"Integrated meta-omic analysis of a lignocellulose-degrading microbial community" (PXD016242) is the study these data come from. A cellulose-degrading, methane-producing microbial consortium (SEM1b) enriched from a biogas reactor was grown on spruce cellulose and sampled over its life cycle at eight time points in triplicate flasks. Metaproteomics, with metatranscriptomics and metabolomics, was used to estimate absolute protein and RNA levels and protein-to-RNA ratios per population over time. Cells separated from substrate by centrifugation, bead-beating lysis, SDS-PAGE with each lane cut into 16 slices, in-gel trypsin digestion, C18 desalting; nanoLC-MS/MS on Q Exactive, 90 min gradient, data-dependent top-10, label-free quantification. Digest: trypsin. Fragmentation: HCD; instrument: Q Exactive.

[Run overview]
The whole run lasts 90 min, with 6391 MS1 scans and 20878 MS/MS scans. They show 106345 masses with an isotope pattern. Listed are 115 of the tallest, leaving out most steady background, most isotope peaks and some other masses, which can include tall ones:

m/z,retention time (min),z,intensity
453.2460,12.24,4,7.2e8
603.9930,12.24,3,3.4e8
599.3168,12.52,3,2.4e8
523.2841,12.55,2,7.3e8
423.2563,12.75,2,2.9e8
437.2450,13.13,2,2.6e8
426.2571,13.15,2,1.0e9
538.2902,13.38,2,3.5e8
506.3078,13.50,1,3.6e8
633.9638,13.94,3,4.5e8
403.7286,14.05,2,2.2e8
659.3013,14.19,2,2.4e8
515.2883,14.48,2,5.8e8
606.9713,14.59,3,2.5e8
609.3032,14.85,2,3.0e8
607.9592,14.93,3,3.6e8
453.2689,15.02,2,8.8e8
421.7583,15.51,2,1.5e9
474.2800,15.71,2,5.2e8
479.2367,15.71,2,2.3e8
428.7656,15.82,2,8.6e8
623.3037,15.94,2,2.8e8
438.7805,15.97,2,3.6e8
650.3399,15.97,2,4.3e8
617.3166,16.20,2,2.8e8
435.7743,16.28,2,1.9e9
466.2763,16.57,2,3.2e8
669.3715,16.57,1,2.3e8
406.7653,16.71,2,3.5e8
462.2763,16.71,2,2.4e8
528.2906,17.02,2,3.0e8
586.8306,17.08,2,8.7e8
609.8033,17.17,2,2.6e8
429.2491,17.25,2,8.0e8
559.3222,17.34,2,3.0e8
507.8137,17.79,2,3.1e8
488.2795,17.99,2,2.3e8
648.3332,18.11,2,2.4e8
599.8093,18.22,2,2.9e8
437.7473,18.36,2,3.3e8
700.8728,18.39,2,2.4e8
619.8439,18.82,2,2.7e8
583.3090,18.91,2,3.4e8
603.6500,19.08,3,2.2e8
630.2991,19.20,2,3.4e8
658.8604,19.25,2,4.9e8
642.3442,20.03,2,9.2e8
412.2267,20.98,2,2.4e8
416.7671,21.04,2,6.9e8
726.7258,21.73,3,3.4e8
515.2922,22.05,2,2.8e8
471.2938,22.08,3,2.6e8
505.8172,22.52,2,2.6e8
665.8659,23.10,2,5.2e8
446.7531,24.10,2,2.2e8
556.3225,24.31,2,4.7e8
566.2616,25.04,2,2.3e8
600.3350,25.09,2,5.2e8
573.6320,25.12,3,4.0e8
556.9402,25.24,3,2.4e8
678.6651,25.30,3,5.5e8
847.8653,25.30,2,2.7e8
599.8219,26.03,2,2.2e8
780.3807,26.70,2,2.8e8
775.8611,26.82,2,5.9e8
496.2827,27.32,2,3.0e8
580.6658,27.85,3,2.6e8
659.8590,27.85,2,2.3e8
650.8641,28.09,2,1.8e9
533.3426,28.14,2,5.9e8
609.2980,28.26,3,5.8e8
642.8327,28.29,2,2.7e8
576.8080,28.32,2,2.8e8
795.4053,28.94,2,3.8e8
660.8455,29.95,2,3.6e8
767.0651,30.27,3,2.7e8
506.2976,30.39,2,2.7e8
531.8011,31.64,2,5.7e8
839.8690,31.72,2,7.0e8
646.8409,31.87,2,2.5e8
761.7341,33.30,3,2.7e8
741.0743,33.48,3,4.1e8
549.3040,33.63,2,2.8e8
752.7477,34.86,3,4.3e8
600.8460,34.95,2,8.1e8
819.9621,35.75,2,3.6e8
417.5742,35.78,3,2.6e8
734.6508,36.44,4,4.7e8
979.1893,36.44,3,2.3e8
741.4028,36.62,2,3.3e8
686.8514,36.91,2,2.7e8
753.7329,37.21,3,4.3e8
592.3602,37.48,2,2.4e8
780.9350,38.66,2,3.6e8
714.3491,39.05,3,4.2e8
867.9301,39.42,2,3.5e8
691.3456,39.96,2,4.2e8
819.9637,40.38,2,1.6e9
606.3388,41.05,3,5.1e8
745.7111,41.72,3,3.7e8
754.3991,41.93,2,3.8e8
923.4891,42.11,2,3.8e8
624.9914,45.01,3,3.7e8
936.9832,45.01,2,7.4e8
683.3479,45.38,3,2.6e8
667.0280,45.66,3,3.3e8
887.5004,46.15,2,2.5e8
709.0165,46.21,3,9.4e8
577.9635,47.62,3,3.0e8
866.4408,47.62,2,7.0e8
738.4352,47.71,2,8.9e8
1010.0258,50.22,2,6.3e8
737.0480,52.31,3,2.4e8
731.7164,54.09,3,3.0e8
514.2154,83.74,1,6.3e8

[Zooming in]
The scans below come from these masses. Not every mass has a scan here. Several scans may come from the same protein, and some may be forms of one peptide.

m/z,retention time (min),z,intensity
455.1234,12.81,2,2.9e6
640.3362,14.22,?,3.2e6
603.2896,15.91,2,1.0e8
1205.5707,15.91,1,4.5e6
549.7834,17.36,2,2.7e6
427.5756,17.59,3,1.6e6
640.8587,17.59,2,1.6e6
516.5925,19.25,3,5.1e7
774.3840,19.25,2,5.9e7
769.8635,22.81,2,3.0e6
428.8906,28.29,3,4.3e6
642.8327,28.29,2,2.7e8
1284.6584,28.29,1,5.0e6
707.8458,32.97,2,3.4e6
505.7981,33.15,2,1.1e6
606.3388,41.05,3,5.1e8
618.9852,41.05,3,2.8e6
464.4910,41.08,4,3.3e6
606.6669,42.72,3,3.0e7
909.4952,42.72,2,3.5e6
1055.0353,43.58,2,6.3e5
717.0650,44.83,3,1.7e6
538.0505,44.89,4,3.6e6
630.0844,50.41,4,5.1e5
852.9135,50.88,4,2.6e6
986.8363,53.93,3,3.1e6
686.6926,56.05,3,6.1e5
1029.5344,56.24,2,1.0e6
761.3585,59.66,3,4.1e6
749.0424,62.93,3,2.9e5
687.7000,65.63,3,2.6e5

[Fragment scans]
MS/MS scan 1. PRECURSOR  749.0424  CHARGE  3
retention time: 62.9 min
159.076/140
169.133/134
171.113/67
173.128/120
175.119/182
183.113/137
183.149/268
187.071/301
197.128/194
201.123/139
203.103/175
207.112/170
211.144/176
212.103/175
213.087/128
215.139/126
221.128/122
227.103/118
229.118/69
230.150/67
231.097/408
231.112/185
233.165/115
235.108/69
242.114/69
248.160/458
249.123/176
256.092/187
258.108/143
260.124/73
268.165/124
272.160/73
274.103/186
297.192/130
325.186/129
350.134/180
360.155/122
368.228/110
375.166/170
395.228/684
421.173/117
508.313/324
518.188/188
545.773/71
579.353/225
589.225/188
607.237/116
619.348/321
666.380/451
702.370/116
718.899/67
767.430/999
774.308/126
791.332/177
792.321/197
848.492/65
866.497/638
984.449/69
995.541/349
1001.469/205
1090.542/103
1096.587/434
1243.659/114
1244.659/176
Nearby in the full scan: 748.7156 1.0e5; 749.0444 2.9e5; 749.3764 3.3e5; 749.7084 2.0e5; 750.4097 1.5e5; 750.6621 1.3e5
Ion assignments: 248.160 y2 +TK; 395.228 y3 +F; 508.313 y4 +L; 579.353 y5 +A; 666.380 y6 +S; 767.430 y7 +T; 866.497 y8 +V; 995.541 y9 +E; 1096.587 y10 +T; 1243.659 y11 +F; 187.071 b2 +AD; 274.103 b3 +S; 421.173 b4 +F; 791.332 b9; 1001.469 b11 +PL; 230.150 y2-H2O; 848.492 y8-H2O; 256.092 b3-H2O; 518.188 b5-NH3; 589.225 b6-NH3; 774.308 b9-NH3; 984.449 b11-NH3; 159.076 a2; 173.128 int VT-CO; 183.113 int VT-H2O; 183.149 int PL-CO; 201.123 int VT; 203.103 int TE-CO; 207.112 int SF-CO; 211.144 int PL; 212.103 int GGP; 213.087 int TE-H2O; 221.128 int FT-CO; 229.118 int EV; 231.097 int TE; 231.112 int FT-H2O; 235.108 int SF; 242.114 int TSA-H2O; 249.123 int FT; 260.124 int TSA; 268.165 int GPL; 272.160 int SAL; 325.186 int GGPL; 350.134 int DSF; 1244.659 y11 isotope
Suggested sequence: ADSFNAAGGPLFTEVTSALFTK at M+1
Reliability: 50%
Alternatives: ADSFN[+0.9840]AAGGPLFTEVTSALFTK 40%
From: Pyruvate flavodoxin/ferredoxin oxidoreductase domain protein (Cthe_2392, A3DI15, Acetivibrio thermocellus)

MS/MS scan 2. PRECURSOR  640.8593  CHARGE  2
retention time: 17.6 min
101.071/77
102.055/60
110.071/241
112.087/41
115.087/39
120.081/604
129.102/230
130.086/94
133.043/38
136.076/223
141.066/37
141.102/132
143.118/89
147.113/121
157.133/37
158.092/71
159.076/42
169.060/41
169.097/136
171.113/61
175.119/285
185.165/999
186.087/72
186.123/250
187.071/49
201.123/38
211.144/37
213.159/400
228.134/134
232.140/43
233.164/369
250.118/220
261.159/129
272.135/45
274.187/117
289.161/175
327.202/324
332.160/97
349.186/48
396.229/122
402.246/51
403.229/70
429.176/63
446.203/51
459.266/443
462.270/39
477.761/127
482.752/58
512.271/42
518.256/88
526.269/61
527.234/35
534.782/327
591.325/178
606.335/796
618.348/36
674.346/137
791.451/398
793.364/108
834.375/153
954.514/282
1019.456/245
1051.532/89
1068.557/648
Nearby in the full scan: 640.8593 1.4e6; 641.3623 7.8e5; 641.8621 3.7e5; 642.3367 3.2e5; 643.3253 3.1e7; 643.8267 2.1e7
Ion assignments: 175.119 y1 +R; 232.140 y2 +G; 289.161 y3 +G; 402.246 y4 +L; 459.266 y5 +G; 606.335 y6 +F; 791.451 y7 +K[+57.0215]; 396.229 y7 2+; 954.514 y8 +Y; 477.761 y8 2+; 1068.557 y9 +N; 534.782 y9 2+; 591.325 y10 2+ +I; 213.159 b2 +VI; 327.202 b3 +N; 158.092 y1-NH3; 272.135 y3-NH3; 1051.532 y9-NH3; 526.269 y9-NH3 2+; 185.165 a2; 143.118 int GL-CO; 171.113 int GL; 228.134 int IN; 349.186 int YK[+57.0215]; 112.087 imm(R-NH3); 120.081 imm(F); 136.076 imm(Y)
Suggested sequence: VINYK[+57.0215]FGLGGR
Reliability: 90%
From: Pyruvate flavodoxin/ferredoxin oxidoreductase domain protein (Cthe_2392, A3DI15, Acetivibrio thermocellus)

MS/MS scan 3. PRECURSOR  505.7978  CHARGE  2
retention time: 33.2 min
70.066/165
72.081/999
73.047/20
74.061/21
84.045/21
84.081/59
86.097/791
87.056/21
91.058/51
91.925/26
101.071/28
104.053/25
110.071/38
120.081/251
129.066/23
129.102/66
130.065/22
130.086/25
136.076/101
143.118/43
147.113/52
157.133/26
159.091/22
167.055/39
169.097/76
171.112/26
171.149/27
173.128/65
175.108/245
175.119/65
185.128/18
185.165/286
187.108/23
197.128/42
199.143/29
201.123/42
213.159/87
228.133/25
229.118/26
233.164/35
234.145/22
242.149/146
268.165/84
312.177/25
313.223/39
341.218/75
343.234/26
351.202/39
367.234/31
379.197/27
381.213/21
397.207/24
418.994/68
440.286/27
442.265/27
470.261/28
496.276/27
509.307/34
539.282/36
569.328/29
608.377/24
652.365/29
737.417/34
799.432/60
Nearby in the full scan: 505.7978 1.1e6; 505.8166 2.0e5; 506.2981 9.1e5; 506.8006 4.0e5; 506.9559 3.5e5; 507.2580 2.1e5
Ion assignments: 175.108 y2 +VG; 442.265 y5 +PAV; 129.066 b2 +GA; 242.149 b3 +L; 341.218 b4 +V; 440.286 b5 +V; 569.328 b6 +E; 737.417 b8 +PA; 652.365 y7-H2O; 101.071 a2; 313.223 a4; 143.118 int AV-CO; 157.133 int AL-CO; 169.097 int PA; 171.112 int AV; 171.149 int VV-CO; 185.128 int AL; 185.165 int LV-CO; 199.143 int VV; 201.123 int VE-CO; 213.159 int LV; 229.118 int VE; 268.165 int PAV; 367.234 int PAVV; 397.207 int VEPA; 70.066 imm(P); 72.081 imm(V); 84.045 imm(E-H2O); 86.097 imm(L/I)
Suggested sequence: GALVVEPAVVG
Reliability: 99%
From: Proline dehydrogenase, beta subunit (COPRO5265_1206, B5Y9R7, Coprothermobacter proteolyticus)

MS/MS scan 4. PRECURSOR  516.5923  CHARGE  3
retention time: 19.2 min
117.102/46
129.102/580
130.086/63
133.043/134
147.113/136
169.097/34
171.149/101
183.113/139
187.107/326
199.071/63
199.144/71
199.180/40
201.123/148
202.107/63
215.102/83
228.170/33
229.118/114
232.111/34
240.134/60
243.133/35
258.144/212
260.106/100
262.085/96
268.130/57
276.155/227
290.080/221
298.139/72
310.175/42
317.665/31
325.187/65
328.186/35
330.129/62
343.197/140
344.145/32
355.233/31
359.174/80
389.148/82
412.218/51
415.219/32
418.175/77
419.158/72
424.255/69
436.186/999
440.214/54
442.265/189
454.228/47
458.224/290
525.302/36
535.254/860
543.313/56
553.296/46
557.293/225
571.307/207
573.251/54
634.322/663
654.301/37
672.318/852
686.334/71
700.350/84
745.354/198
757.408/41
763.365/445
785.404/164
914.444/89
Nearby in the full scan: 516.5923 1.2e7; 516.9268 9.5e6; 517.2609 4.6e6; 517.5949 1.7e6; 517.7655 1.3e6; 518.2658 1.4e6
Ion assignments: 147.113 y1 +K; 276.155 y2 +E; 436.186 y3 +C[+57.0215]; 535.254 y4 +V; 268.130 y4 2+; 634.322 y5 +V; 317.665 y5 2+; 763.365 y6 +E; 215.102 b2 +DV; 343.197 b3 +K; 442.265 b4 +V; 557.293 b5 +D; 672.318 b6 +D; 785.404 b7 +I; 914.444 b8 +E; 129.102 y1-H2O; 130.086 y1-NH3; 258.144 y2-H2O; 418.175 y3-H2O; 419.158 y3-NH3; 745.354 y6-H2O; 325.187 b3-H2O; 424.255 b4-H2O; 187.107 a2; 757.408 a7; 171.149 int VV-CO; 199.144 int VV; 201.123 int DI-CO; 228.170 int VK; 229.118 int DI; 232.111 int VC[+57.0215]-CO; 243.133 int IE; 260.106 int VC[+57.0215]; 262.085 int C[+57.0215]E-CO; 290.080 int C[+57.0215]E; 310.175 int EVV-H2O; 328.186 int EVV; 330.129 int VDD; 344.145 int DDI; 359.174 int VVC[+57.0215]; 389.148 int VC[+57.0215]E; 458.224 int KVDD; 133.043 imm(C(cam))
Suggested sequence: DVKVDDIEVVC[+57.0215]EK
Reliability: 99%
From: Pyruvate flavodoxin/ferredoxin oxidoreductase domain protein (Cthe_2392, A3DI15, Acetivibrio thermocellus)

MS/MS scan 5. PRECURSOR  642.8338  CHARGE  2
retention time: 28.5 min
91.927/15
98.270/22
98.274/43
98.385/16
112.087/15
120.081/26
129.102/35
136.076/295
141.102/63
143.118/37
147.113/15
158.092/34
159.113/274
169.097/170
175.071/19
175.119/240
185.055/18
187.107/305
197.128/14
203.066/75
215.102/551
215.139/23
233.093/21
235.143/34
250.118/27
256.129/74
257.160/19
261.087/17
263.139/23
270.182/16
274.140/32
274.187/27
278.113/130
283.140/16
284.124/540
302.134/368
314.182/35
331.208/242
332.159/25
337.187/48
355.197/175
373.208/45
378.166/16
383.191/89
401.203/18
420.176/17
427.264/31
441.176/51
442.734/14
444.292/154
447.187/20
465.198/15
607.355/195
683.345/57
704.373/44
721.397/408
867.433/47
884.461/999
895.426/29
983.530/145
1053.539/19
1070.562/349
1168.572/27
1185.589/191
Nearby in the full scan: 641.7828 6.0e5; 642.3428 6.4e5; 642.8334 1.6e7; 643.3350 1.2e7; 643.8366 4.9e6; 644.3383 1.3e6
Ion assignments: 175.119 y1 +R; 274.187 y2 +V; 331.208 y3 +G; 444.292 y4 +L; 607.355 y5 +Y; 721.397 y6 +N; 884.461 y7 +Y; 442.734 y7 2+; 983.530 y8 +V; 1070.562 y9 +S; 1185.589 y10 +D; 215.102 b2 +VD; 302.134 b3 +S; 401.203 b4 +V; 158.092 y1-NH3; 257.160 y2-NH3; 314.182 y3-NH3; 427.264 y4-NH3; 704.373 y6-NH3; 867.433 y7-NH3; 1053.539 y9-NH3; 1168.572 y10-NH3; 284.124 b3-H2O; 383.191 b4-H2O; 187.107 a2; 274.140 a3; 373.208 a4; 175.071 int DS-CO; 185.055 int DS-H2O; 203.066 int DS; 235.143 int VY-CO; 250.118 int YN-CO; 263.139 int VY; 270.182 int LGV; 278.113 int YN; 441.176 int YNY; 465.198 int DSVY; 112.087 imm(R-NH3); 136.076 imm(Y)
Suggested sequence: VDSVYNYLGVR
Reliability: 99%
From: Pyruvate flavodoxin/ferredoxin oxidoreductase domain protein (Cthe_2392, A3DI15, Acetivibrio thermocellus)

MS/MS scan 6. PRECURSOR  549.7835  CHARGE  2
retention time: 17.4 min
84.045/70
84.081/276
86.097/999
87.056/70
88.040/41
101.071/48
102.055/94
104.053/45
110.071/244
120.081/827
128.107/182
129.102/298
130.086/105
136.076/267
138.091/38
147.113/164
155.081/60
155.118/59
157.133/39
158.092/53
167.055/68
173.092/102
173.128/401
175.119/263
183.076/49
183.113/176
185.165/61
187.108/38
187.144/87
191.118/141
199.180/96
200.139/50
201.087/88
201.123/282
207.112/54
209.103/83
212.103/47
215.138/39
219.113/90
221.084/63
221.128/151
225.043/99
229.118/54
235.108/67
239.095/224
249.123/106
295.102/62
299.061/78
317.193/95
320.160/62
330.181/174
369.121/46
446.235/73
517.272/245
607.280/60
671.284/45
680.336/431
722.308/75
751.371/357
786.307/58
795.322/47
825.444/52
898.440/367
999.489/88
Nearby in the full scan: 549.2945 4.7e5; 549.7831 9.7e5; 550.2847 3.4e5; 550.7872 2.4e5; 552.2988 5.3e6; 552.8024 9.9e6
Ion assignments: 175.119 y1 +R; 317.193 y3 +AA; 446.235 y4 +E; 517.272 y5 +A; 680.336 y6 +Y; 751.371 y7 +A; 898.440 y8 +F; 999.489 y9 +T; 201.123 b2 +VT; 158.092 y1-NH3; 183.113 b2-H2O; 330.181 b3-H2O; 173.128 a2; 173.092 int AE-CO; 183.076 int AE-H2O; 191.118 int FA-CO; 201.087 int AE; 207.112 int AY-CO; 219.113 int FA; 221.128 int TF-CO; 235.108 int AY; 249.123 int TF; 320.160 int TFA; 84.045 imm(E-H2O); 102.055 imm(E); 120.081 imm(F); 136.076 imm(Y)
Suggested sequence: VTFAYAEAAR
Reliability: 99%
From: Proline dehydrogenase, beta subunit (COPRO5265_1206, B5Y9R7, Coprothermobacter proteolyticus)

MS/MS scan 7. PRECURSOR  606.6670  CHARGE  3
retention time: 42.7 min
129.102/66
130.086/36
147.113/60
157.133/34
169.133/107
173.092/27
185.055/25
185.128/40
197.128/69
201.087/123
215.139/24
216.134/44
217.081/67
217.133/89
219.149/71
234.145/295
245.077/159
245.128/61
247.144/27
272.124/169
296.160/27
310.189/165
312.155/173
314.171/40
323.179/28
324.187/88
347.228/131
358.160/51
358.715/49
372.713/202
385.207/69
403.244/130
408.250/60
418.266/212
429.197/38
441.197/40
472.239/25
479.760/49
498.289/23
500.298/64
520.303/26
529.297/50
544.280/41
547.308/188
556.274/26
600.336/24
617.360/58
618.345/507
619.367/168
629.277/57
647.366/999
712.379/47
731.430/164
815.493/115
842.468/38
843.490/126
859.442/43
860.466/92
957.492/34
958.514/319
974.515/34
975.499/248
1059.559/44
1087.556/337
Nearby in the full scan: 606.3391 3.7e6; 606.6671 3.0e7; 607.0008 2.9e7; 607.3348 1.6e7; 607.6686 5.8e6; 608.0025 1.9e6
Ion assignments: 147.113 y1 +K; 234.145 y2 +S; 347.228 y3 +L; 418.266 y4 +A; 547.308 y5 +Q[+0.9840]; 618.345 y6 +A; 731.430 y7 +L; 860.466 y8 +E; 975.499 y9 +D; 247.144 b2 +VF; 403.244 b3 +R; 500.298 b4 +P; 647.366 b5 +F; 324.187 b5 2+; 372.713 b6 2+ +P; 843.490 b7 +V; 958.514 b8 +D; 479.760 b8 2+; 1087.556 b9 +E; 544.280 b9 2+; 129.102 y1-H2O; 130.086 y1-NH3; 216.134 y2-H2O; 529.297 y5-H2O; 600.336 y6-H2O; 842.468 y8-H2O; 957.492 y9-H2O; 219.149 a2; 619.367 a5; 815.493 a7; 1059.559 a9; 157.133 int LA-CO; 169.133 int PV-CO; 173.092 int AQ[+0.9840]-CO; 185.128 int LA; 197.128 int PV; 201.087 int AQ[+0.9840]; 217.081 int DE-CO; 217.133 int PF-CO; 245.077 int DE; 245.128 int PF; 272.124 int AQ[+0.9840]A; 296.160 int ELA-H2O; 312.155 int PVD; 314.171 int ELA; 358.160 int DEL; 385.207 int LAQ[+0.9840]A; 429.197 int DELA; 441.197 int PVDE; 556.274 int PFPVD
Suggested sequence: VFRPFPVDELAQ[+0.9840]ALSK
Reliability: 99%
From: Pyruvate flavodoxin/ferredoxin oxidoreductase domain protein (Cthe_2392, A3DI15, Acetivibrio thermocellus)

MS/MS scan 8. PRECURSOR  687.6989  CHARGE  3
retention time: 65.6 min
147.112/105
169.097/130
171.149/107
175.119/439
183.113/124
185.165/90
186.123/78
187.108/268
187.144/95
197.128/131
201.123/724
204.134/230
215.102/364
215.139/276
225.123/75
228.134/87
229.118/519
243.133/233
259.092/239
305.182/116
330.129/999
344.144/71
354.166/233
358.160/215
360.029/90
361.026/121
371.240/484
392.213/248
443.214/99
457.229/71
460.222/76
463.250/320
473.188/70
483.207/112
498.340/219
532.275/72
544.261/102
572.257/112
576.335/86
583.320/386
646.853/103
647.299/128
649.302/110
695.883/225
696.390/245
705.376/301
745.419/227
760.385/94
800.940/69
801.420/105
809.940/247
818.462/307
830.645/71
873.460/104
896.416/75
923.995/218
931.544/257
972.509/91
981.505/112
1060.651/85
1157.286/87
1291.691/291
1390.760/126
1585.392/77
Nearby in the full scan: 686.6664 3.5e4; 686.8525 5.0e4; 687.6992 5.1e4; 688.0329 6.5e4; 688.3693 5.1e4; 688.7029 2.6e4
Ion assignments: 147.112 y1 +K; 204.134 y2 +G; 305.182 y3 +T; 392.213 y4 +S; 463.250 y5 +A; 576.335 y6 +I; 705.376 y7 +E; 818.462 y8 +L; 931.544 y9 +L; 1291.691 y12 +CEK; 1390.760 y13 +V; 695.883 y13 2+; 745.419 y14 2+ +V; 809.940 y15 2+ +E; 923.995 y17 2+ +DI; 981.505 y18 2+ +D; 215.102 b2 +VD; 330.129 b3 +D; 443.214 b4 +I; 572.257 b5 +E; 186.123 y2-H2O; 800.940 y15-H2O 2+; 972.509 y18-H2O 2+; 187.108 a2; 544.261 a5; 201.123 int DI-CO; 215.139 int IE-CO; 225.123 int IE-H2O; 229.118 int DI; 243.133 int IE; 344.144 int DDI; 358.160 int DIE; 457.229 int DIEV; 460.222 int VCEK; 473.188 int DDIE; 696.390 y13 2+ isotope
Suggested sequence: VDDIEVVCEKLLEIASTGK
Reliability: 99%
From: Pyruvate flavodoxin/ferredoxin oxidoreductase domain protein (Cthe_2392, A3DI15, Acetivibrio thermocellus)

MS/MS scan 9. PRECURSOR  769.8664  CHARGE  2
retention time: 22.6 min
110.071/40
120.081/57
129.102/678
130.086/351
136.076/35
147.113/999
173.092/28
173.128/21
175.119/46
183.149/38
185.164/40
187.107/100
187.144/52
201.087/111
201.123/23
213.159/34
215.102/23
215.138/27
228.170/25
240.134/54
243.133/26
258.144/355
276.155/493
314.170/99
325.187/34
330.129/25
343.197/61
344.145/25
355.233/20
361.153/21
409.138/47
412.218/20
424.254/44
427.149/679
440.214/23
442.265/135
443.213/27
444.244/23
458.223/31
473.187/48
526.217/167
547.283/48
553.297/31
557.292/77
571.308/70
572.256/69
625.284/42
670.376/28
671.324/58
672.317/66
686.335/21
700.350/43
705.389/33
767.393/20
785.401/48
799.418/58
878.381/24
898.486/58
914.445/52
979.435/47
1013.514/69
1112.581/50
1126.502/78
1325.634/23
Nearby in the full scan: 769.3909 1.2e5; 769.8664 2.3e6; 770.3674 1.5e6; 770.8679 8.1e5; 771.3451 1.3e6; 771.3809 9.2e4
Relative to scan 4, this peptide measures about 9.04 Da lighter. Shared peaks include that scan's b3, b4, b5, b6, b7, b8, y1 and y2. Shifted by that mass: that scan's y3 to 427.149, y4 to 526.217, y5 to 625.284.
Ion assignments: 147.113 y1 +K; 276.155 y2 +E; 427.149 y3 +C[+47.9847]; 526.217 y4 +V; 625.284 y5 +V; 215.102 b2 +DV; 343.197 b3 +K; 442.265 b4 +V; 557.292 b5 +D; 672.317 b6 +D; 785.401 b7 +I; 914.445 b8 +E; 1013.514 b9 +V; 1112.581 b10 +V; 129.102 y1-H2O; 130.086 y1-NH3; 258.144 y2-H2O; 409.138 y3-H2O; 325.187 b3-H2O; 424.254 b4-H2O; 767.393 b7-H2O; 187.107 a2; 215.138 int IE-CO; 228.170 int VK; 243.133 int IE; 330.129 int VDD; 344.145 int DDI; 443.213 int VDDI; 458.223 int KVDD; 473.187 int DDIE
Suggested sequence: DVKVDDIEVVC[+47.9847]EK
Reliability: 90%
From: Pyruvate flavodoxin/ferredoxin oxidoreductase domain protein (Cthe_2392, A3DI15, Acetivibrio thermocellus)

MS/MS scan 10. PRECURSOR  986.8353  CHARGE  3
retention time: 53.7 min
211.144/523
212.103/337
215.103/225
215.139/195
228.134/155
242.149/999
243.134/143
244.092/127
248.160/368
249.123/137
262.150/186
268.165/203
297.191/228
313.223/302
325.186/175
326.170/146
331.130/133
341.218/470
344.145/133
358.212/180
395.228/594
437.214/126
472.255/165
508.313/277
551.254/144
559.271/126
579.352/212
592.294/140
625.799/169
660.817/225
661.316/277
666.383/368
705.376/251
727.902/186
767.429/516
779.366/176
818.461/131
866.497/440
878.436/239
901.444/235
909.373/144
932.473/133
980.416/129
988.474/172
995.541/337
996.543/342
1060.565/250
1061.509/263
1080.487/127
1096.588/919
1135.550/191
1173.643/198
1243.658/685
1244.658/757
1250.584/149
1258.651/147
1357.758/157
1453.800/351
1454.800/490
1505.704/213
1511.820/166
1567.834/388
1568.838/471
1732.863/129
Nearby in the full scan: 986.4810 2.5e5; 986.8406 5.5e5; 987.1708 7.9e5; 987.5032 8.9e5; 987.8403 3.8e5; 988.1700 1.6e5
Ion assignments: 248.160 y2 +TK; 395.228 y3 +F; 508.313 y4 +L; 579.352 y5 +A; 666.383 y6 +S; 767.429 y7 +T; 866.497 y8 +V; 995.541 y9 +E; 1096.588 y10 +T; 1243.658 y11 +F; 1453.800 y13 +PL; 1567.834 y15 +GG; 242.149 b3 +AVA; 341.218 b4 +V; 472.255 b5 +M; 901.444 b9; 988.474 b10 +S; 1135.550 b11 +F; 660.817 b13 2+ +NA; 1505.704 b16 +AGG; 559.271 b11-H2O 2+; 313.223 a4; 211.144 int PL; 212.103 int GGP; 249.123 int FT; 268.165 int GPL; 325.186 int GGPL; 358.212 int PLF; 661.316 b13 2+ isotope; 996.543 y9 isotope; 1244.658 y11 isotope; 1454.800 y13 isotope; 1568.838 y15 isotope
Suggested sequence: AVAVMDKADSFNAAGGPLFTEVTSALFTK
Reliability: 99%
From: Pyruvate flavodoxin/ferredoxin oxidoreductase domain protein (Cthe_2392, A3DI15, Acetivibrio thermocellus)

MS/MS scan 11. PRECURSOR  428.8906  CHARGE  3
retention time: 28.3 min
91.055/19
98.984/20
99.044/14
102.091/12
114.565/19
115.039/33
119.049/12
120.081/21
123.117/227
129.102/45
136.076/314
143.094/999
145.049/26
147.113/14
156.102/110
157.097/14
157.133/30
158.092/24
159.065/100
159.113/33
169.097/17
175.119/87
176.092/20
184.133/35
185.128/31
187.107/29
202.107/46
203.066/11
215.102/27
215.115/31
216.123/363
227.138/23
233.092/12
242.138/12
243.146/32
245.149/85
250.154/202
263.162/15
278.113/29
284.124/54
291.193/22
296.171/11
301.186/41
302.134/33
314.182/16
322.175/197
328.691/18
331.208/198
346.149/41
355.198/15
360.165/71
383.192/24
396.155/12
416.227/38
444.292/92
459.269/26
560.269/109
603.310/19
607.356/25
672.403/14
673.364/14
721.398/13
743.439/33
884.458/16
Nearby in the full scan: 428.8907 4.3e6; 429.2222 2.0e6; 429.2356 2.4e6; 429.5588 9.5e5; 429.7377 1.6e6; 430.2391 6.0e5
Same neutral mass as scan 5, in a different charge state and at about the same time. The peaks in common include that scan's b2, b3, y1, y3, y4, y5, y6 and y7.
Ion assignments: 175.119 y1 +R; 331.208 y3 +GV; 444.292 y4 +L; 607.356 y5 +Y; 721.398 y6 +N; 884.458 y7 +Y; 215.102 b2 +VD; 302.134 b3 +S; 158.092 y1-NH3; 314.182 y3-NH3; 284.124 b3-H2O; 383.192 b4-H2O; 187.107 a2; 136.076 imm(Y)
Suggested sequence: VDSVYNYLGVR
Reliability: 99%
From: Pyruvate flavodoxin/ferredoxin oxidoreductase domain protein (Cthe_2392, A3DI15, Acetivibrio thermocellus)

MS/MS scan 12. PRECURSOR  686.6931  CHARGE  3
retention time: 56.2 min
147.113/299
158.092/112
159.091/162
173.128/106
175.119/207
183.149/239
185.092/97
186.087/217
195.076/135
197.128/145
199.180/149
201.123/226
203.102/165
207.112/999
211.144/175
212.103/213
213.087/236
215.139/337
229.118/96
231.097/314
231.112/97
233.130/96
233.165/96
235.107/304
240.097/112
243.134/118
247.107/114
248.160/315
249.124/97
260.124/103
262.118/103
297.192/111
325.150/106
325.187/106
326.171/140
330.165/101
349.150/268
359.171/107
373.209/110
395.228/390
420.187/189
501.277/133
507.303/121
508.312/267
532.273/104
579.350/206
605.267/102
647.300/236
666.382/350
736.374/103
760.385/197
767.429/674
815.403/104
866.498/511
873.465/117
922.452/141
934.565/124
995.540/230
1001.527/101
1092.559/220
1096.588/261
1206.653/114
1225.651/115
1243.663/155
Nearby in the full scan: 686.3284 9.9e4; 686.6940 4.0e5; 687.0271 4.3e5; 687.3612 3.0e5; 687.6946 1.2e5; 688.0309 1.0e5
Compared with scan 10, the neutral mass is about 900.43 Da lighter. The peaks in common include scan 10's y4, y5, y6, y7, y8, y9, y10 and y11. Shifted by that mass: scan 10's b16 to 605.267 (b7 here).
Ion assignments: 147.113 y1 +K; 248.160 y2 +T; 395.228 y3 +F; 508.312 y4 +L; 579.350 y5 +A; 666.382 y6 +S; 767.429 y7 +T; 866.498 y8 +V; 995.540 y9 +E; 1096.588 y10 +T; 1243.663 y11 +F; 235.107 b2 +SF; 349.150 b3 +N; 420.187 b4 +A; 605.267 b7 +AGG; 815.403 b9 +PL; 1225.651 y11-H2O; 207.112 a2; 158.092 int NA-CO; 173.128 int VT-CO; 183.149 int PL-CO; 186.087 int NA; 201.123 int VT; 203.102 int TE-CO; 211.144 int PL; 212.103 int GGP; 213.087 int TE-H2O; 229.118 int EV; 231.097 int TE; 231.112 int FT-H2O; 249.124 int FT; 260.124 int TSA; 262.118 int FN; 325.187 int GGPL; 330.165 int TEV; 373.209 int TSAL
Suggested sequence: SFNAAGGPLFTEVTSALFTK
Reliability: 99%
From: Pyruvate flavodoxin/ferredoxin oxidoreductase domain protein (Cthe_2392, A3DI15, Acetivibrio thermocellus)

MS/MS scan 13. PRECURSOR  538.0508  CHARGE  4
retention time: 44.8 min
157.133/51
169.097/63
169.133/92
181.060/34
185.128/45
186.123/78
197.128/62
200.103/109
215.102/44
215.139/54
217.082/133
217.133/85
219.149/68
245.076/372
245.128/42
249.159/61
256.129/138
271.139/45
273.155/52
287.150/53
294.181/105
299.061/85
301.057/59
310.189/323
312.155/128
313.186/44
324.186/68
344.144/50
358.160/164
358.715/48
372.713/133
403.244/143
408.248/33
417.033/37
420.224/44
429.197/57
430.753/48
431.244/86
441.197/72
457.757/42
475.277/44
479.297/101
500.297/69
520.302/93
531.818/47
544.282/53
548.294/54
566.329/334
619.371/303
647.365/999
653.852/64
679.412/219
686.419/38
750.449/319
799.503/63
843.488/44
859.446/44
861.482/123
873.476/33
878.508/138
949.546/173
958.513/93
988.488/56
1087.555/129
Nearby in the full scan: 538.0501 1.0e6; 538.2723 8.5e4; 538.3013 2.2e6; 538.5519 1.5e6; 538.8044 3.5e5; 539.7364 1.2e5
Against scan 7, this peptide measures about 331.19 Da heavier. The peaks in common include that scan's b4, b5, b5 2+, b6 2+, b7, b8, b9 and b9 2+. Shifted by that mass: scan 7's y5 to 878.508 (y7 here), y6 to 949.546 (y8 here).
Ion assignments: 294.181 y2 +FK; 479.297 y3 +K[+57.0215]; 566.329 y4 +S; 679.412 y5 +L; 750.449 y6 +A; 878.508 y7 +Q; 949.546 y8 +A; 475.277 y8 2+; 531.818 y9 2+ +L; 653.852 y11 2+ +DE; 403.244 b3 +VFR; 500.297 b4 +P; 647.365 b5 +F; 324.186 b5 2+; 372.713 b6 2+ +P; 843.488 b7 +V; 958.513 b8 +D; 1087.555 b9 +E; 544.282 b9 2+; 861.482 y7-NH3; 430.753 y7-H2O 2+; 431.244 y7-NH3 2+; 219.149 a2; 619.371 a5; 157.133 int LA-CO; 169.133 int PV-CO; 185.128 int LA; 197.128 int PV; 200.103 int AQ; 215.102 int VD; 217.082 int DE-CO; 217.133 int PF-CO; 245.076 int DE; 245.128 int PF; 271.139 int AQA; 273.155 int SK[+57.0215]; 312.155 int PVD; 313.186 int LAQ; 344.144 int VDE; 358.160 int DEL; 420.224 int SK[+57.0215]F; 429.197 int DELA; 441.197 int PVDE; 548.294 int FRPF
Suggested sequence: VFRPFPVDELAQALSK[+57.0215]FK
Reliability: 90%
From: Pyruvate flavodoxin/ferredoxin oxidoreductase domain protein (Cthe_2392, A3DI15, Acetivibrio thermocellus)

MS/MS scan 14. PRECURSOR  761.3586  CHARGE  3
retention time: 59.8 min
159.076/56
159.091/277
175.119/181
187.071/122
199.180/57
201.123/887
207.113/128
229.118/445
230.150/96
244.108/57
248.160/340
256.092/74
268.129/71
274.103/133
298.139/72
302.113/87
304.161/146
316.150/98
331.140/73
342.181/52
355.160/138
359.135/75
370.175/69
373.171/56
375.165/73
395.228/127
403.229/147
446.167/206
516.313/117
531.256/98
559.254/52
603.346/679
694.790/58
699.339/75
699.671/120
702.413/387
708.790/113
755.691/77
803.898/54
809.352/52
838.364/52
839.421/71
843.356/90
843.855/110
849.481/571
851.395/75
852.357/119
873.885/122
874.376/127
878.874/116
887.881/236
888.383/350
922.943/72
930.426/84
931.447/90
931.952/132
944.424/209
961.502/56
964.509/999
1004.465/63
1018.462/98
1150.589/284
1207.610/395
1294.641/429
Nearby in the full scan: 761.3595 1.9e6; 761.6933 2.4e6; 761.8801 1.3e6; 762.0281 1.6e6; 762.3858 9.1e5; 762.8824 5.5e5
Ion assignments: 248.160 y2 +TK; 395.228 y3 +F; 931.447 y18 2+; 699.339 y20 3+ +SF; 187.071 b2 +AD; 274.103 b3 +S; 888.383 b10; 230.150 y2-H2O; 559.254 y10-NH3 2+; 922.943 y18-NH3 2+; 256.092 b3-H2O; 159.076 a2; 755.691 prec-NH3 3+; 699.671 y20 3+ isotope; 931.952 y18 2+ isotope
Suggested sequence: ADSFNAAGGPLFTEVTSALFTK plus a calcium ion in place of two protons (+37.947 Da), site not determined
Reliability: 40%
From: Pyruvate flavodoxin/ferredoxin oxidoreductase domain protein (Cthe_2392, A3DI15, Acetivibrio thermocellus), if the peptide is right

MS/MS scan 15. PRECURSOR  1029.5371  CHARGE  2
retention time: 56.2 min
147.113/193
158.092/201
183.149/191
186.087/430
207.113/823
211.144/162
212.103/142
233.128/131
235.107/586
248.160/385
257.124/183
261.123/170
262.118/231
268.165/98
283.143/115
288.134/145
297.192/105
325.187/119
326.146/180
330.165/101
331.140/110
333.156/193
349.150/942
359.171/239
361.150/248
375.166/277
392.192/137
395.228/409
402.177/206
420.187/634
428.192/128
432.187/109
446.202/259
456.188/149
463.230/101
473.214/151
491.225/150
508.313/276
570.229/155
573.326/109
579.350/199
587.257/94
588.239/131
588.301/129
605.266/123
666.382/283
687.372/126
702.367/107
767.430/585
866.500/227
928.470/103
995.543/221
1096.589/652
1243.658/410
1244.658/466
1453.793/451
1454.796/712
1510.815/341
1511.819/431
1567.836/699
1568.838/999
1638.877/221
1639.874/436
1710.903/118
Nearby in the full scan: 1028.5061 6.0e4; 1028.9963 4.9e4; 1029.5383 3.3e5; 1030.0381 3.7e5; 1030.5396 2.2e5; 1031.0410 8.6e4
The same neutral mass as scan 12, at another charge and at about the same time. The peaks in common include that scan's y4, y5, y6, y7, y8, y9, y10 and y11.
Ion assignments: 147.113 y1 +K; 248.160 y2 +T; 395.228 y3 +F; 508.313 y4 +L; 579.350 y5 +A; 666.382 y6 +S; 767.430 y7 +T; 866.500 y8 +V; 995.543 y9 +E; 1096.589 y10 +T; 1243.658 y11 +F; 1453.793 y13 +PL; 1510.815 y14 +G; 1567.836 y15 +G; 1638.877 y16 +A; 235.107 b2 +SF; 349.150 b3 +N; 420.187 b4 +A; 491.225 b5 +A; 605.266 b7 +GG; 331.140 b3-H2O; 402.177 b4-H2O; 473.214 b5-H2O; 587.257 b7-H2O; 588.239 b7-NH3; 207.113 a2; 392.192 a4; 463.230 a5; 158.092 int NA-CO; 183.149 int PL-CO; 186.087 int NA; 211.144 int PL; 212.103 int GGP; 257.124 int NAA; 262.118 int FN; 268.165 int GPL; 325.187 int GGPL; 330.165 int TEV; 333.156 int FNA; 588.301 int PLFTE; 687.372 int PLFTEV; 1244.658 y11 isotope; 1454.796 y13 isotope; 1511.819 y14 isotope; 1568.838 y15 isotope; 1639.874 y16 isotope
Suggested sequence: SFNAAGGPLFTEVTSALFTK
Reliability: 99%
From: Pyruvate flavodoxin/ferredoxin oxidoreductase domain protein (Cthe_2392, A3DI15, Acetivibrio thermocellus)

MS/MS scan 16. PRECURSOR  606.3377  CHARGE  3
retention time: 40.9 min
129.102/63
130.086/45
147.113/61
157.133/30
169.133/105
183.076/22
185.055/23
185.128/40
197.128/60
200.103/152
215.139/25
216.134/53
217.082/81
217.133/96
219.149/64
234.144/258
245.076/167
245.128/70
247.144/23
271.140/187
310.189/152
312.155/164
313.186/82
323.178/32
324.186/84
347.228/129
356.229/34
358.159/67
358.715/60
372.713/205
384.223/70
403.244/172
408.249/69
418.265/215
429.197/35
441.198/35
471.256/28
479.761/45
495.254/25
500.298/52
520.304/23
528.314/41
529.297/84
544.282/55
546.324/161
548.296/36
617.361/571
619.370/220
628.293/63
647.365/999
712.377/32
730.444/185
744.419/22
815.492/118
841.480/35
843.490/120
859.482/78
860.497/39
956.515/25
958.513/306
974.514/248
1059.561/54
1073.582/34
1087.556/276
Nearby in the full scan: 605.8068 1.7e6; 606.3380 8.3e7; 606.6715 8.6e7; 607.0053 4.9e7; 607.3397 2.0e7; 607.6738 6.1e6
Relative to scan 7, the neutral mass is about 0.99 Da lighter. Shared peaks include that scan's b8, b8 2+, b9, b9 2+, y1, y2, y3 and y4. Shifted by that mass: that scan's y5 to 546.324, y6 to 617.361, y7 to 730.444, y8 to 859.482, y9 to 974.514.
Ion assignments: 147.113 y1 +K; 234.144 y2 +S; 347.228 y3 +L; 418.265 y4 +A; 546.324 y5 +Q; 617.361 y6 +A; 730.444 y7 +L; 859.482 y8 +E; 974.514 y9 +D; 1073.582 y10 +V; 247.144 b2 +VF; 403.244 b3 +R; 500.298 b4 +P; 647.365 b5 +F; 324.186 b5 2+; 744.419 b6 +P; 372.713 b6 2+; 843.490 b7 +V; 958.513 b8 +D; 479.761 b8 2+; 1087.556 b9 +E; 544.282 b9 2+; 129.102 y1-H2O; 130.086 y1-NH3; 216.134 y2-H2O; 528.314 y5-H2O; 529.297 y5-NH3; 841.480 y8-H2O; 219.149 a2; 619.370 a5; 815.492 a7; 1059.561 a9; 157.133 int LA-CO; 169.133 int PV-CO; 185.128 int LA; 197.128 int PV; 200.103 int AQ; 217.082 int DE-CO; 217.133 int PF-CO; 245.076 int DE; 245.128 int PF; 271.140 int AQA; 312.155 int PVD; 313.186 int LAQ; 358.159 int DEL; 384.223 int LAQA; 429.197 int DELA; 441.198 int PVDE; 548.296 int FRPF
Suggested sequence: VFRPFPVDELAQALSK
Reliability: 99%
From: Pyruvate flavodoxin/ferredoxin oxidoreductase domain protein (Cthe_2392, A3DI15, Acetivibrio thermocellus)

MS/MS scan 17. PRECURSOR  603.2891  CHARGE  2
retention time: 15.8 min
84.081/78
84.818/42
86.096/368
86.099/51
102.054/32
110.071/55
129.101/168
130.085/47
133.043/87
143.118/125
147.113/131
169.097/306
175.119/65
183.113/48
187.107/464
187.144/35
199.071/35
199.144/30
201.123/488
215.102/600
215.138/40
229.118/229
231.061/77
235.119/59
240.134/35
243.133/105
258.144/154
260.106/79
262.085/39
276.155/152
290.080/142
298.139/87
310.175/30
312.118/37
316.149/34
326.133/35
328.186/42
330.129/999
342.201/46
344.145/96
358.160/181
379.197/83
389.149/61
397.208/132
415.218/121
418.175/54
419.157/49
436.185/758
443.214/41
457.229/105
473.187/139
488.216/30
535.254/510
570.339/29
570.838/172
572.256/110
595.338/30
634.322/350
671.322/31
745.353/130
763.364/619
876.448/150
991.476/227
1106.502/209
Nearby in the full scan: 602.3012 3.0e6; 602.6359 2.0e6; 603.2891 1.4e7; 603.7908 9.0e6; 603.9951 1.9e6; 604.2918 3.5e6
Compared with scan 4, this peptide measures about 342.19 Da lighter. Recurring here: that scan's y1, y2, y3, y4, y5 and y6. Moved by the same mass: scan 4's b5 to 215.102 (b2 here), b6 to 330.129 (b3 here), b7 to 443.214 (b4 here), b8 to 572.256 (b5 here).
Ion assignments: 147.113 y1 +K; 276.155 y2 +E; 436.185 y3 +C[+57.0215]; 535.254 y4 +V; 634.322 y5 +V; 763.364 y6 +E; 876.448 y7 +I; 991.476 y8 +D; 1106.502 y9 +D; 215.102 b2 +VD; 330.129 b3 +D; 443.214 b4 +I; 572.256 b5 +E; 671.322 b6 +V; 129.101 y1-H2O; 130.085 y1-NH3; 258.144 y2-H2O; 418.175 y3-H2O; 419.157 y3-NH3; 745.353 y6-H2O; 312.118 b3-H2O; 187.107 a2; 415.218 a4; 199.144 int VV; 201.123 int DI-CO; 215.138 int IE-CO; 229.118 int DI; 231.061 int DD; 243.133 int IE; 260.106 int VC[+57.0215]; 262.085 int C[+57.0215]E-CO; 290.080 int C[+57.0215]E; 310.175 int EVV-H2O; 328.186 int EVV; 342.201 int IEV; 344.145 int DDI; 358.160 int DIE; 389.149 int VC[+57.0215]E; 457.229 int DIEV; 473.187 int DDIE; 488.216 int EVVC[+57.0215]; 84.081 imm(K-NH3); 86.096 imm(L/I); 102.054 imm(E); 133.043 imm(C(cam))
Suggested sequence: VDDIEVVC[+57.0215]EK
Reliability: 99%
From: Pyruvate flavodoxin/ferredoxin oxidoreductase domain protein (Cthe_2392, A3DI15, Acetivibrio thermocellus)

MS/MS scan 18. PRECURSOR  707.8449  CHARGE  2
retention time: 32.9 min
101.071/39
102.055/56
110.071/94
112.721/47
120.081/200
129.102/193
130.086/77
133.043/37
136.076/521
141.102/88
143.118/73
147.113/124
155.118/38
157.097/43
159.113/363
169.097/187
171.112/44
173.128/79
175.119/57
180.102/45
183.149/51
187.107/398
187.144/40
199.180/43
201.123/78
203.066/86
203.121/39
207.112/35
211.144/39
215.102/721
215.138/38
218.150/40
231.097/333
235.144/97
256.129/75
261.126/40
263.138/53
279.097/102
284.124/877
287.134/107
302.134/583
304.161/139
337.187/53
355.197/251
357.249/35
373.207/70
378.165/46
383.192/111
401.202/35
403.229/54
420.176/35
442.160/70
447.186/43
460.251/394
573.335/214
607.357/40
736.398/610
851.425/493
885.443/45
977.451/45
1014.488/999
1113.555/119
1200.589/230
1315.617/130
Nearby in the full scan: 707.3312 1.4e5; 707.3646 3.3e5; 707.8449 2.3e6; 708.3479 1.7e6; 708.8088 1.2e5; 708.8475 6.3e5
Against scan 5, the neutral mass is about 130.02 Da heavier. Recurring here: scan 5's b2, b3 and b4. Moved by the same mass: that scan's y6 to 851.425 (y7 here), y7 to 1014.488 (y8 here), y8 to 1113.555 (y9 here), y9 to 1200.589 (y10 here), y10 to 1315.617 (y11 here).
Ion assignments: 304.161 y2 +RE; 403.229 y3 +V; 460.251 y4 +G; 573.335 y5 +L; 736.398 y6 +Y; 851.425 y7 +N[+0.9840]; 1014.488 y8 +Y; 1113.555 y9 +V; 1200.589 y10 +S; 1315.617 y11 +D; 215.102 b2 +VD; 302.134 b3 +S; 401.202 b4 +V; 287.134 y2-NH3; 284.124 b3-H2O; 383.192 b4-H2O; 187.107 a2; 373.207 a4; 129.102 int GV-CO; 143.118 int LG-CO; 157.097 int GV; 171.112 int LG; 203.066 int DS; 235.144 int VY-CO; 263.138 int VY; 279.097 int YN[+0.9840]; 378.165 int VYN[+0.9840]; 442.160 int YN[+0.9840]Y; 102.055 imm(E); 136.076 imm(Y)
Suggested sequence: VDSVYN[+0.9840]YLGVRE
Reliability: 99%
From: Pyruvate flavodoxin/ferredoxin oxidoreductase domain protein (Cthe_2392, A3DI15, Acetivibrio thermocellus)

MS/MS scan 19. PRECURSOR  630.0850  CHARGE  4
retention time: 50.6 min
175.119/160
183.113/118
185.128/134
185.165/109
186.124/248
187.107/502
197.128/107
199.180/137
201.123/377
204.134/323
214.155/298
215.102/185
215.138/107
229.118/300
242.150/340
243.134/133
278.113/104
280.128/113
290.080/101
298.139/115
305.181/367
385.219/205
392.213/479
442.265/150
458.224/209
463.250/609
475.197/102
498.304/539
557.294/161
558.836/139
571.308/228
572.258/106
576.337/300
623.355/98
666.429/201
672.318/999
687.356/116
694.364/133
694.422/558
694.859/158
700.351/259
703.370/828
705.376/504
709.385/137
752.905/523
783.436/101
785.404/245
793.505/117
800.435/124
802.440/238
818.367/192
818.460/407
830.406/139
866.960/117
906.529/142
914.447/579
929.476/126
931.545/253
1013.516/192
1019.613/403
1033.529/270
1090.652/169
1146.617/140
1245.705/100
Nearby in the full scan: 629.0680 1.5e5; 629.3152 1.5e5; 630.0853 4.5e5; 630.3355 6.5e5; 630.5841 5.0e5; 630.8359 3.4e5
Relative to scan 8, this peptide measures about 456.24 Da heavier. Recurring here: that scan's y2, y3, y4, y5, y6, y7, y8 and y9.
Ion assignments: 204.134 y2 +GK; 305.181 y3 +T; 392.213 y4 +S; 463.250 y5 +A; 576.337 y6 +I; 705.376 y7 +E; 818.460 y8 +L; 931.545 y9 +L; 558.836 y10 2+ +K[+57.0215]; 1245.705 y11 +E; 623.355 y11 2+; 703.370 y12 2+ +C[+57.0215]; 752.905 y13 2+ +V; 802.440 y14 2+ +V; 866.960 y15 2+ +E; 215.102 b2 +DV; 442.265 b4 +KV; 557.294 b5 +D; 672.318 b6 +D; 785.404 b7 +I; 914.447 b8 +E; 1013.516 b9 +V; 186.124 y2-H2O; 694.364 y12-H2O 2+; 694.859 y12-NH3 2+; 187.107 a2; 185.128 int IA; 201.123 int DI-CO; 215.138 int IE-CO; 229.118 int DI; 243.134 int IE; 290.080 int C[+57.0215]E; 458.224 int KVDD; 475.197 int C[+57.0215]EK[+57.0215]
Suggested sequence: DVKVDDIEVVC[+57.0215]EK[+57.0215]LLEIASTGK
Reliability: 90%
From: Pyruvate flavodoxin/ferredoxin oxidoreductase domain protein (Cthe_2392, A3DI15, Acetivibrio thermocellus)

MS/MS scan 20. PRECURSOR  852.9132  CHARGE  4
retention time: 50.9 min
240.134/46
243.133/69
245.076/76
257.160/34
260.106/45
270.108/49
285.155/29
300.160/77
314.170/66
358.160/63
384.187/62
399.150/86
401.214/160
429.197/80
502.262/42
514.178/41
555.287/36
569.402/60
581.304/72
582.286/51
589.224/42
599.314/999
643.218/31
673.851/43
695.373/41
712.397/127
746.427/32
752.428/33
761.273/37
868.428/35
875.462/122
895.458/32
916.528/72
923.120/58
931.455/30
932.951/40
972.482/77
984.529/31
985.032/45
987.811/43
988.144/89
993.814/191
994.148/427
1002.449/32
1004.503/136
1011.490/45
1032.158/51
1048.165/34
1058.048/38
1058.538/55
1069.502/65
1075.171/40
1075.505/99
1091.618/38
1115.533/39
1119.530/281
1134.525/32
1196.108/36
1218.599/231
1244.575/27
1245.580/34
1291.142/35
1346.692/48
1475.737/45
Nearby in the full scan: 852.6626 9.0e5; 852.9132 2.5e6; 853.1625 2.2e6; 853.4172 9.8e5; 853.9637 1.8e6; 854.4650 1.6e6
Ion assignments: no assignments
Suggested sequence: not identified

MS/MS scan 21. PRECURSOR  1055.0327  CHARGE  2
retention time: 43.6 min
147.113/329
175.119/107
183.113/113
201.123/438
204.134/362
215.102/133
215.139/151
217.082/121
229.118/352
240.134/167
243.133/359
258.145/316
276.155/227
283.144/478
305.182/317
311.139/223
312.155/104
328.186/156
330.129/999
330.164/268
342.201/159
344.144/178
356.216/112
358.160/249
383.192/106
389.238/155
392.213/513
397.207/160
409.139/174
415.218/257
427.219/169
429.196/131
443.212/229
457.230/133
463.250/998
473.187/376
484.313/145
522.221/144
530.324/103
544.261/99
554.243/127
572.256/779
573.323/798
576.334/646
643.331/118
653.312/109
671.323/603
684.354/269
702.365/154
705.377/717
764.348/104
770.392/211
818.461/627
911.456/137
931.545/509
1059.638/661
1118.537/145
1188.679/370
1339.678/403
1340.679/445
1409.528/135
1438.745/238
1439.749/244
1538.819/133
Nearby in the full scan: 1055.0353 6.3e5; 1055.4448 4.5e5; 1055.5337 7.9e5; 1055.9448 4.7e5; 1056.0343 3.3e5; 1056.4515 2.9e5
Relative to scan 8, this peptide measures about 47.98 Da heavier. Recurring here: scan 8's y2, y3, y4, y5, y6, y7, y8 and y9. Shifted by that mass: scan 8's y12 to 1339.678, y13 to 1438.745.
Ion assignments: 147.113 y1 +K; 204.134 y2 +G; 305.182 y3 +T; 392.213 y4 +S; 463.250 y5 +A; 576.334 y6 +I; 705.377 y7 +E; 818.461 y8 +L; 931.545 y9 +L; 1059.638 y10 +K; 530.324 y10 2+; 1188.679 y11 +E; 1339.678 y12 +C[+47.9847]; 1438.745 y13 +V; 215.102 b2 +VD; 330.129 b3 +D; 443.212 b4 +I; 572.256 b5 +E; 671.323 b6 +V; 770.392 b7 +V; 554.243 b5-H2O; 653.312 b6-H2O; 415.218 a4; 544.261 a5; 643.331 a6; 201.123 int DI-CO; 215.139 int IE-CO; 229.118 int DI; 240.134 int EK-H2O; 243.133 int IE; 258.145 int EK; 328.186 int EVV; 342.201 int IEV; 344.144 int DDI; 356.216 int LLE; 358.160 int DIE; 409.139 int C[+47.9847]EK; 457.230 int DIEV; 473.187 int DDIE; 484.313 int EKLL; 522.221 int C[+47.9847]EKL; 1340.679 y12 isotope; 1439.749 y13 isotope
Suggested sequence: VDDIEVVC[+47.9847]EKLLEIASTGK
Reliability: 90%
From: Pyruvate flavodoxin/ferredoxin oxidoreductase domain protein (Cthe_2392, A3DI15, Acetivibrio thermocellus)

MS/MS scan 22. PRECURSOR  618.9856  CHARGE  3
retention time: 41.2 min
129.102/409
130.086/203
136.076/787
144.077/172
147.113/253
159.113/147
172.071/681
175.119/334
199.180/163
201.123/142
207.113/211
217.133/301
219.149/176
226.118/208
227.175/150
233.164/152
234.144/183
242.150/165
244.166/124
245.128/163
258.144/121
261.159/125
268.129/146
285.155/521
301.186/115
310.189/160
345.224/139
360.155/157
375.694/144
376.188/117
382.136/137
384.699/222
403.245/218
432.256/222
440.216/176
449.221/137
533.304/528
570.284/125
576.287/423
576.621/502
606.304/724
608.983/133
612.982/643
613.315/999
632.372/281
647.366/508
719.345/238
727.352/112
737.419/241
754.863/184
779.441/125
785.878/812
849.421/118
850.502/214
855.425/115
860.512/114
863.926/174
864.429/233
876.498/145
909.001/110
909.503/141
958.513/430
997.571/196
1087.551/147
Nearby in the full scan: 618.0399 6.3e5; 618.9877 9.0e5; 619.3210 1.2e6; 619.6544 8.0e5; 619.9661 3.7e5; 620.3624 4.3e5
Ion assignments: no assignments
Suggested sequence: none found

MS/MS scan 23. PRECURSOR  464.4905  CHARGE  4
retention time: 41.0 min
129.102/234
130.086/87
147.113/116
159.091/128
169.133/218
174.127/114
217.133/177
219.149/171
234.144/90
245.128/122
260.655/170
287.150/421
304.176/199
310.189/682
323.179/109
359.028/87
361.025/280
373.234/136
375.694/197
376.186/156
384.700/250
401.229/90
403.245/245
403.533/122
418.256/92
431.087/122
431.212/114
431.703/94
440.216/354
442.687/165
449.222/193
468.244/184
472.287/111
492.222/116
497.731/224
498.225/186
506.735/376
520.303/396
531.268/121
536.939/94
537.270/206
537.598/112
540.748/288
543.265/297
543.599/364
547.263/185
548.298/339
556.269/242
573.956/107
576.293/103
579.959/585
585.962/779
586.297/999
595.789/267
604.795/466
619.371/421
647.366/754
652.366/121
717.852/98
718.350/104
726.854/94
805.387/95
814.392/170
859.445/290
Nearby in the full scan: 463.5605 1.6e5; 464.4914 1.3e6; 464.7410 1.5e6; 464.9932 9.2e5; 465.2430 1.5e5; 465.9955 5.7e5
Compared with scan 16, the neutral mass is about 37.94 Da heavier. Shared peaks include that scan's b3, b5, y1 and y2.
Ion assignments: 147.113 y1 +K; 234.144 y2 +S; 449.222 y8 2+; 506.735 y9 2+ +D; 556.269 y10 2+ +V; 604.795 y11 2+ +P; 726.854 y13 2+ +PF; 536.939 y14 3+ +R; 585.962 y15 3+ +F; 403.245 b3 +VFR; 647.366 b5 +PF; 129.102 y1-H2O; 130.086 y1-NH3; 440.216 y8-H2O 2+; 497.731 y9-H2O 2+; 498.225 y9-NH3 2+; 547.263 y10-H2O 2+; 595.789 y11-H2O 2+; 717.852 y13-H2O 2+; 219.149 a2; 619.371 a5; 401.229 int FRP; 548.298 int FRPF; 586.297 y15 3+ isotope; 718.350 y13-H2O 2+ isotope
Suggested sequence: VFRPFPVDELAQALSK + a calcium ion in place of two protons (+37.947 Da) (site open)
Reliability: 90%
From: Pyruvate flavodoxin/ferredoxin oxidoreductase domain protein (Cthe_2392, A3DI15, Acetivibrio thermocellus)

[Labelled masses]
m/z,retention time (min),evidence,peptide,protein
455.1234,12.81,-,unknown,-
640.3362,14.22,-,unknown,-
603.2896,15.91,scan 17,VDDIEVVC[+57.0215]EK,Pyruvate flavodoxin/ferredoxin oxidoreductase domain protein (A3DI15)
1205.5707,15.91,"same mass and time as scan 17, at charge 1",VDDIEVVC[+57.0215]EK,Pyruvate flavodoxin/ferredoxin oxidoreductase domain protein (A3DI15)
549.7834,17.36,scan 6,VTFAYAEAAR,"Proline dehydrogenase, beta subunit (B5Y9R7)"
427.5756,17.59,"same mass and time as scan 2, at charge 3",VINYK[+57.0215]FGLGGR,Pyruvate flavodoxin/ferredoxin oxidoreductase domain protein (A3DI15)
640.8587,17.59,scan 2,VINYK[+57.0215]FGLGGR,Pyruvate flavodoxin/ferredoxin oxidoreductase domain protein (A3DI15)
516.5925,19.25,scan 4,DVKVDDIEVVC[+57.0215]EK,Pyruvate flavodoxin/ferredoxin oxidoreductase domain protein (A3DI15)
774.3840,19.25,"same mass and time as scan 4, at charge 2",DVKVDDIEVVC[+57.0215]EK,Pyruvate flavodoxin/ferredoxin oxidoreductase domain protein (A3DI15)
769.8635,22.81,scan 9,DVKVDDIEVVC[+47.9847]EK,Pyruvate flavodoxin/ferredoxin oxidoreductase domain protein (A3DI15)
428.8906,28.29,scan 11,VDSVYNYLGVR,Pyruvate flavodoxin/ferredoxin oxidoreductase domain protein (A3DI15)
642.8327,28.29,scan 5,VDSVYNYLGVR,Pyruvate flavodoxin/ferredoxin oxidoreductase domain protein (A3DI15)
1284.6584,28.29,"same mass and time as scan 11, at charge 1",VDSVYNYLGVR,Pyruvate flavodoxin/ferredoxin oxidoreductase domain protein (A3DI15)
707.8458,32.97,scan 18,VDSVYN[+0.9840]YLGVRE,Pyruvate flavodoxin/ferredoxin oxidoreductase domain protein (A3DI15)
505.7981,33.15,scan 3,GALVVEPAVVG,"Proline dehydrogenase, beta subunit (B5Y9R7)"
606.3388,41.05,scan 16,VFRPFPVDELAQALSK,Pyruvate flavodoxin/ferredoxin oxidoreductase domain protein (A3DI15)
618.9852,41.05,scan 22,unknown,-
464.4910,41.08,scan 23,VFRPFPVDELAQALSK with a calcium ion in place of two protons (+37.947 Da) (unlocalised),Pyruvate flavodoxin/ferredoxin oxidoreductase domain protein (A3DI15)
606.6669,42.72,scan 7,VFRPFPVDELAQ[+0.9840]ALSK,Pyruvate flavodoxin/ferredoxin oxidoreductase domain protein (A3DI15)
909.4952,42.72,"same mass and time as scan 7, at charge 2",VFRPFPVDELAQ[+0.9840]ALSK,Pyruvate flavodoxin/ferredoxin oxidoreductase domain protein (A3DI15)
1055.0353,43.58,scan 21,VDDIEVVC[+47.9847]EKLLEIASTGK,Pyruvate flavodoxin/ferredoxin oxidoreductase domain protein (A3DI15)
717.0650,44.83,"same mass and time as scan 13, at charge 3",VFRPFPVDELAQALSK[+57.0215]FK,Pyruvate flavodoxin/ferredoxin oxidoreductase domain protein (A3DI15)
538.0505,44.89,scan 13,VFRPFPVDELAQALSK[+57.0215]FK,Pyruvate flavodoxin/ferredoxin oxidoreductase domain protein (A3DI15)
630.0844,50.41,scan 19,DVKVDDIEVVC[+57.0215]EK[+57.0215]LLEIASTGK,Pyruvate flavodoxin/ferredoxin oxidoreductase domain protein (A3DI15)
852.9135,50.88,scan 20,unknown,-
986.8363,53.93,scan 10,AVAVMDKADSFNAAGGPLFTEVTSALFTK,Pyruvate flavodoxin/ferredoxin oxidoreductase domain protein (A3DI15)
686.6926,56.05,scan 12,SFNAAGGPLFTEVTSALFTK,Pyruvate flavodoxin/ferredoxin oxidoreductase domain protein (A3DI15)
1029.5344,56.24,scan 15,SFNAAGGPLFTEVTSALFTK,Pyruvate flavodoxin/ferredoxin oxidoreductase domain protein (A3DI15)
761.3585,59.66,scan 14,"ADSFNAAGGPLFTEVTSALFTK and a calcium ion in place of two protons (+37.947 Da), position not fixed by the fragments (only a guess)","Pyruvate flavodoxin/ferredoxin oxidoreductase domain protein (A3DI15), if the peptide is right"
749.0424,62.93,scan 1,ADSFNAAGGPLFTEVTSALFTK at M+1 (uncertain),Pyruvate flavodoxin/ferredoxin oxidoreductase domain protein (A3DI15)
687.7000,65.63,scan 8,VDDIEVVCEKLLEIASTGK,Pyruvate flavodoxin/ferredoxin oxidoreductase domain protein (A3DI15)

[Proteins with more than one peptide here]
- Scans 1, 2, 4, 5, 7, 8, 9, 10, 11, 12, 13, 15, 16, 17, 18, 19, 21 and 23: 12 peptides of Pyruvate flavodoxin/ferredoxin oxidoreductase domain protein (Cthe_2392, A3DI15, Acetivibrio thermocellus). These scans cover residues 297-343 and 350-394 of its 394 residues. Scan 14 may belong here too.
- Scans 3 and 6: 2 peptides of Proline dehydrogenase, beta subunit (COPRO5265_1206, B5Y9R7, Coprothermobacter proteolyticus). These scans cover residues 154-163 and 378-388 of its 388 residues.